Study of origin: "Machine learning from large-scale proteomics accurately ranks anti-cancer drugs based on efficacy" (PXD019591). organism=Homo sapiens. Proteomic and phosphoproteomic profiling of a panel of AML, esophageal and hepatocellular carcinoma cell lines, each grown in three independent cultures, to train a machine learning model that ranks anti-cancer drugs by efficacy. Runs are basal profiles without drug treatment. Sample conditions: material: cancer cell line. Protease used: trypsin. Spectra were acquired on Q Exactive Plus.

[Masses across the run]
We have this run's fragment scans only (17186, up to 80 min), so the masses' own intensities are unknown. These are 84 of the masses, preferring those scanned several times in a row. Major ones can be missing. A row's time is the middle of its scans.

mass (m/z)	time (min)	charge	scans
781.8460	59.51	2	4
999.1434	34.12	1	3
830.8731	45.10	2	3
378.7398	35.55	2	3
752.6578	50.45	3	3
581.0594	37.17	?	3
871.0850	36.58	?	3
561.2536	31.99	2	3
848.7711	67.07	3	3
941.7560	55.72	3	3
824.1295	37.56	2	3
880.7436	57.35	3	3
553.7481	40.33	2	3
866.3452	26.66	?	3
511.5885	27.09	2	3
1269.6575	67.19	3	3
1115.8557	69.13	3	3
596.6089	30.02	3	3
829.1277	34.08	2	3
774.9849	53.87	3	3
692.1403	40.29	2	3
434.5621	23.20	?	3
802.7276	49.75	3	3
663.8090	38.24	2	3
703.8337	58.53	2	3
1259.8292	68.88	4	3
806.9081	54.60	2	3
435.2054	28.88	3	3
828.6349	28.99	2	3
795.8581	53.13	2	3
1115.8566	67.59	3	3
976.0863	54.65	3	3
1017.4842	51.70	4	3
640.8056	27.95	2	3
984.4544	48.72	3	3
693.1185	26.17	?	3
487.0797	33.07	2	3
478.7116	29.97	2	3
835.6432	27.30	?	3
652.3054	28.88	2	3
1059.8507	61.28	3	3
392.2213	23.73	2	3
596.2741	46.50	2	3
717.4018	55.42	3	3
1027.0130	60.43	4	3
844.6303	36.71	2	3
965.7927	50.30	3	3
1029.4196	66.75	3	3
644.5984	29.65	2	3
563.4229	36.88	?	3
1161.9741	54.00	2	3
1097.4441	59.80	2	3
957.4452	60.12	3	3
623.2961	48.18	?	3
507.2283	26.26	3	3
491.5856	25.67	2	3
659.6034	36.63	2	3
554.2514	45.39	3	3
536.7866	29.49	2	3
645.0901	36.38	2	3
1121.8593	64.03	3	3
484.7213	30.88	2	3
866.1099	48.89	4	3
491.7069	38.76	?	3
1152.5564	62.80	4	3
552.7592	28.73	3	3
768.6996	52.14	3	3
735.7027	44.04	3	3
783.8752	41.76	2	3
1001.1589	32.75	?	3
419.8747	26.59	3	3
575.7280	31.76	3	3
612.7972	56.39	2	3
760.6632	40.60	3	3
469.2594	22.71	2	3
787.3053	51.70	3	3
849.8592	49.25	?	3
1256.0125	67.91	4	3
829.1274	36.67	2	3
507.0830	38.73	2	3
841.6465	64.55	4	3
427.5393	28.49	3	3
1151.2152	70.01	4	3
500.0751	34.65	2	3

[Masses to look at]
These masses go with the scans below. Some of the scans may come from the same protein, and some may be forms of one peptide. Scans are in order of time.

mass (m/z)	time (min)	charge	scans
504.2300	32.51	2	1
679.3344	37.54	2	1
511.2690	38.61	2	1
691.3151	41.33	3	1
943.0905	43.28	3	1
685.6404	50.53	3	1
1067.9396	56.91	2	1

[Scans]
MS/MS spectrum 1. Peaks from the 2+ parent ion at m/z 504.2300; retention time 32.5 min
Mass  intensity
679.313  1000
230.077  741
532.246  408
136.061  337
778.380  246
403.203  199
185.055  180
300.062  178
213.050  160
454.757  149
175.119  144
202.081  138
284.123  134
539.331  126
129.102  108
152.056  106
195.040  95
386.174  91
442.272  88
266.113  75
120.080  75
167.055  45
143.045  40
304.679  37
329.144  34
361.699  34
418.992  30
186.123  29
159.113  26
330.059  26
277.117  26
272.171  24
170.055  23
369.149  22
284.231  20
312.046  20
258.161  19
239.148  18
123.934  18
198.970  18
Fragment annotation:
y1 +R 175.119
y3 +NN 403.203
y4 +E 532.246
y5 +F 679.313
y6 +V 778.380
b2 +DN 230.077
b3 +V 329.144
y3-NH3 386.174
b2-NH3 213.050
a2 202.081
FE internal 277.117
imm. F 120.080
Possible identities:
- DNVFENNR - firm, 99%
From: MICAL-like protein 1 (MICALL1, Q8N3F8)

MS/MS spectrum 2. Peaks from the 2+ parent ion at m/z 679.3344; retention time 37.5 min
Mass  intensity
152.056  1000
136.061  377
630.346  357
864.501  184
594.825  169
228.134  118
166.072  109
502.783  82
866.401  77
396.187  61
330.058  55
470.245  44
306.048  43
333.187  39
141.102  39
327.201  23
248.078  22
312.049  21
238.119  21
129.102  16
Fragment annotation:
y3 +ASR 333.187
y4 +H 470.245
y8 864.501
y10-H3PO4++ 502.783
y12-H3PO4++ 594.825
b3-H2O 238.119
b5-H3PO4 396.187
a2 141.102
a3 228.134
precursor-H3PO4++ 630.346
Possible identities:
- APSAS[Phospho]PLALHASR - good, 85%
- APS[Phospho]ASPLALHASR - speculative, 5%
From: MICAL-like protein 1 (MICALL1, Q8N3F8)

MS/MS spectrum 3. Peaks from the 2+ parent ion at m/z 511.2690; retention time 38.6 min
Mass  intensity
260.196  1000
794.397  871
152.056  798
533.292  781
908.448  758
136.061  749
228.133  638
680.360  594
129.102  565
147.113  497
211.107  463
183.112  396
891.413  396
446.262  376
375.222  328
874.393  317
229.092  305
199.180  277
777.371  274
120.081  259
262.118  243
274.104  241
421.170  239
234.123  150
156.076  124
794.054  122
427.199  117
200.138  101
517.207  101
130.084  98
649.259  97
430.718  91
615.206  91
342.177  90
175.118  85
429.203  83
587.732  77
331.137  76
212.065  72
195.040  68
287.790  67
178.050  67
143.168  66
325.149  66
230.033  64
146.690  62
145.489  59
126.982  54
Fragment annotation:
y1 +K 147.113
y2 +I 260.196
y3 +D 375.222
y4 +A 446.262
y5 +S 533.292
y6 +F 680.360
y7 +N 794.397
y8 +N 908.448
b2 +IN 228.133
b3 +N 342.177
y1-H2O 129.102
y7-NH3 777.371
y8-NH3 891.413
b2-NH3 211.107
b3-NH3 325.149
a2 200.138
NN internal 229.092
NF-CO internal 234.123
NF internal 262.118
SAD internal 274.104
FSAD internal 421.170
imm. F 120.081
Possible identities:
- INNFSADIK - firm, 99%
From: Plastin-3 (PLS3, P13797)

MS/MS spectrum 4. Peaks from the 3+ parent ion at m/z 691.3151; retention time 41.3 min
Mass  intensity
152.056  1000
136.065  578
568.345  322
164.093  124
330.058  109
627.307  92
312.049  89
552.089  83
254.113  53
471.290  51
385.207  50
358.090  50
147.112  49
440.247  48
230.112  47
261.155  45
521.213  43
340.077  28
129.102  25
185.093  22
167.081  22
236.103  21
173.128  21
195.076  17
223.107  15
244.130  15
Fragment annotation:
y1 +K 147.112
y2 +N 261.155
y4 +PL 471.290
y5 +P 568.345
b2 +QT 230.112
y1-H2O 129.102
y2-NH3 244.130
b6-H2O 627.307
Possible identities:
- QTSIQSPSSYGNSS[Phospho]PPLNK - speculative, 35%
- QTSIQS[Phospho]PSSYGNSSPPLNK - speculative, 30%
- QTSIQSPSSYGNS[Phospho]SPPLNK - speculative, 10%
- QTS[Phospho]IQSPSSYGNSSPPLNK - speculative, 5%
From: Tumor protein 63 (TP63, Q9H3D4), if the peptide is right

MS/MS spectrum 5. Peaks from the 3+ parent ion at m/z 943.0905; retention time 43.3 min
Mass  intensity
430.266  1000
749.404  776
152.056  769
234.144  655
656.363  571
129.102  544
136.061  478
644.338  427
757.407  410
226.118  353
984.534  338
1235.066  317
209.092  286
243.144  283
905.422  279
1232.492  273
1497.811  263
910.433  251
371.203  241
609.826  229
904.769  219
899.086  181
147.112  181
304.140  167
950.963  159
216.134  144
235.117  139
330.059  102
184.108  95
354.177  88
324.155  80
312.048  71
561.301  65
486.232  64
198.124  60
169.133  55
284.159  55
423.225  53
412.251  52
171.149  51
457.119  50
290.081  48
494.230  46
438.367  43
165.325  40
Fragment annotation:
y1 +K 147.112
y2 +S 234.144
y4 +PV 430.266
y6 +PE 656.363
y7 +T 757.407
y9 +NI 984.534
y10++ +H 561.301
y11++ +P 609.826
b2 +NK 243.144
b3 +Q 371.203
b4 +D 486.232
b10 1232.492
y1-H2O 129.102
y2-H2O 216.134
y4-H2O 412.251
y12-H3PO4++ 644.338
y14-H3PO4 1497.811
y14-H3PO4++ 749.404
y17-H3PO4++ 950.963
b2-NH3 226.118
b3-NH3 354.177
precursor-H3PO4+++ 910.433
PH internal 235.117
PVS internal 284.159
C[Carbamidomethyl]E internal 290.081
PEP internal 324.155
PEPV internal 423.225
Possible identities:
- NKQDDDLNC[Carbamidomethyl]EPLS[Phospho]PHNITPEPVSK - firm, 99%
From: Activating transcription factor 7-interacting protein 1 (ATF7IP, Q6VMQ6)

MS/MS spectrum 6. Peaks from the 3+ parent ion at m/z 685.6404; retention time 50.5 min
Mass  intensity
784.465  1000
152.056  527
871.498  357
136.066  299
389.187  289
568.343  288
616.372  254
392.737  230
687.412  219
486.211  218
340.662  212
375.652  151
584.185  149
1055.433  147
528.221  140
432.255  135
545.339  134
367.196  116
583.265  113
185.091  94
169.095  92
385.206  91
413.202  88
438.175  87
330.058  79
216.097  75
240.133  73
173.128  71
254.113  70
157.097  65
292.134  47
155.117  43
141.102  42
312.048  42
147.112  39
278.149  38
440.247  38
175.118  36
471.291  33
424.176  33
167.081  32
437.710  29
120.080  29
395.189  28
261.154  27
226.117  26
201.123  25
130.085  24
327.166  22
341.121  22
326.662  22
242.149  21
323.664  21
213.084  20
Fragment annotation:
y1 +K 147.112
y2 +N 261.154
y4 +PL 471.291
y5 +P 568.343
b2 +[Gln->pyro-Glu]-QT 213.084
b4 +SI 413.202
y1-NH3 130.085
b4-H2O 395.189
a2 185.091
a4 385.206
Possible identities:
- [Gln->pyro-Glu]-QTSIQSPSSYGNSS[Phospho]PPLNK - tentative, 45%
- [Gln->pyro-Glu]-QTSIQSPSSYGNS[Phospho]SPPLNK - speculative, 10%
- [Gln->pyro-Glu]-QTSIQS[Phospho]PSSYGNSSPPLNK - speculative, 10%
- [Gln->pyro-Glu]-QTSIQSPSSY[Phospho]GNSSPPLNK - speculative, 10%
From: Tumor protein 63 (TP63, Q9H3D4), if the peptide is right

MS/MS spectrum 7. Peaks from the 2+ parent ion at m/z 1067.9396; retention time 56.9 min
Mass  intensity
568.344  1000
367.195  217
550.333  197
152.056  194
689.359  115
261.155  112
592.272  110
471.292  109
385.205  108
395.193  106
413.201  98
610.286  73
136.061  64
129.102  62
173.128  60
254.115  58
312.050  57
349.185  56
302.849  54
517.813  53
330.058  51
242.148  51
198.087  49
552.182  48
Fragment annotation:
y2 +NK 261.155
y4 +PL 471.292
y5 +P 568.344
b4 413.201
y1-H2O 129.102
b4-H2O 395.193
b6-H3PO4 610.286
IQ internal 242.148
Possible identities:
- [Gln->pyro-Glu]-QTSIQS[Phospho]PSSYGNSS[Phospho]PPLNK - tentative, 40%
- [Gln->pyro-Glu]-QTSIQS[Phospho]PSSYGNS[Phospho]SPPLNK - speculative, 5%
- [Gln->pyro-Glu]-QTSIQS[Phospho]PSS[Phospho]YGNSSPPLNK - speculative, 5%
- [Gln->pyro-Glu]-QTSIQSPSS[Phospho]YGNSS[Phospho]PPLNK - speculative, 5%
From: Tumor protein 63 (TP63, Q9H3D4), if the peptide is right

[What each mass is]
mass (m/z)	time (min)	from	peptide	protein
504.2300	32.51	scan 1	DNVFENNR	MICALL1
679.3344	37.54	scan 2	APSAS[Phospho]PLALHASR (site uncertain)	MICALL1
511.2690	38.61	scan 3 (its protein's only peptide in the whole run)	INNFSADIK	PLS3 (rests on one peptide)
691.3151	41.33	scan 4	QTSIQSPSSYGNSS[Phospho]PPLNK (only a guess)	TP63, if the peptide is right
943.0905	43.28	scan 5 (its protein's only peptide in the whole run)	NKQDDDLNC[Carbamidomethyl]EPLS[Phospho]PHNITPEPVSK	ATF7IP (rests on one peptide)
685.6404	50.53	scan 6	[Gln->pyro-Glu]-QTSIQSPSSYGNSS[Phospho]PPLNK (only a guess)	TP63, if the peptide is right
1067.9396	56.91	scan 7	[Gln->pyro-Glu]-QTSIQS[Phospho]PSSYGNSS[Phospho]PPLNK (only a guess)	TP63, if the peptide is right

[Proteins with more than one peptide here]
- Scans 1 and 2: 2 peptides of MICAL-like protein 1 (MICALL1, Q8N3F8). These scans cover residues 57-64 and 482-494 of its 863 residues.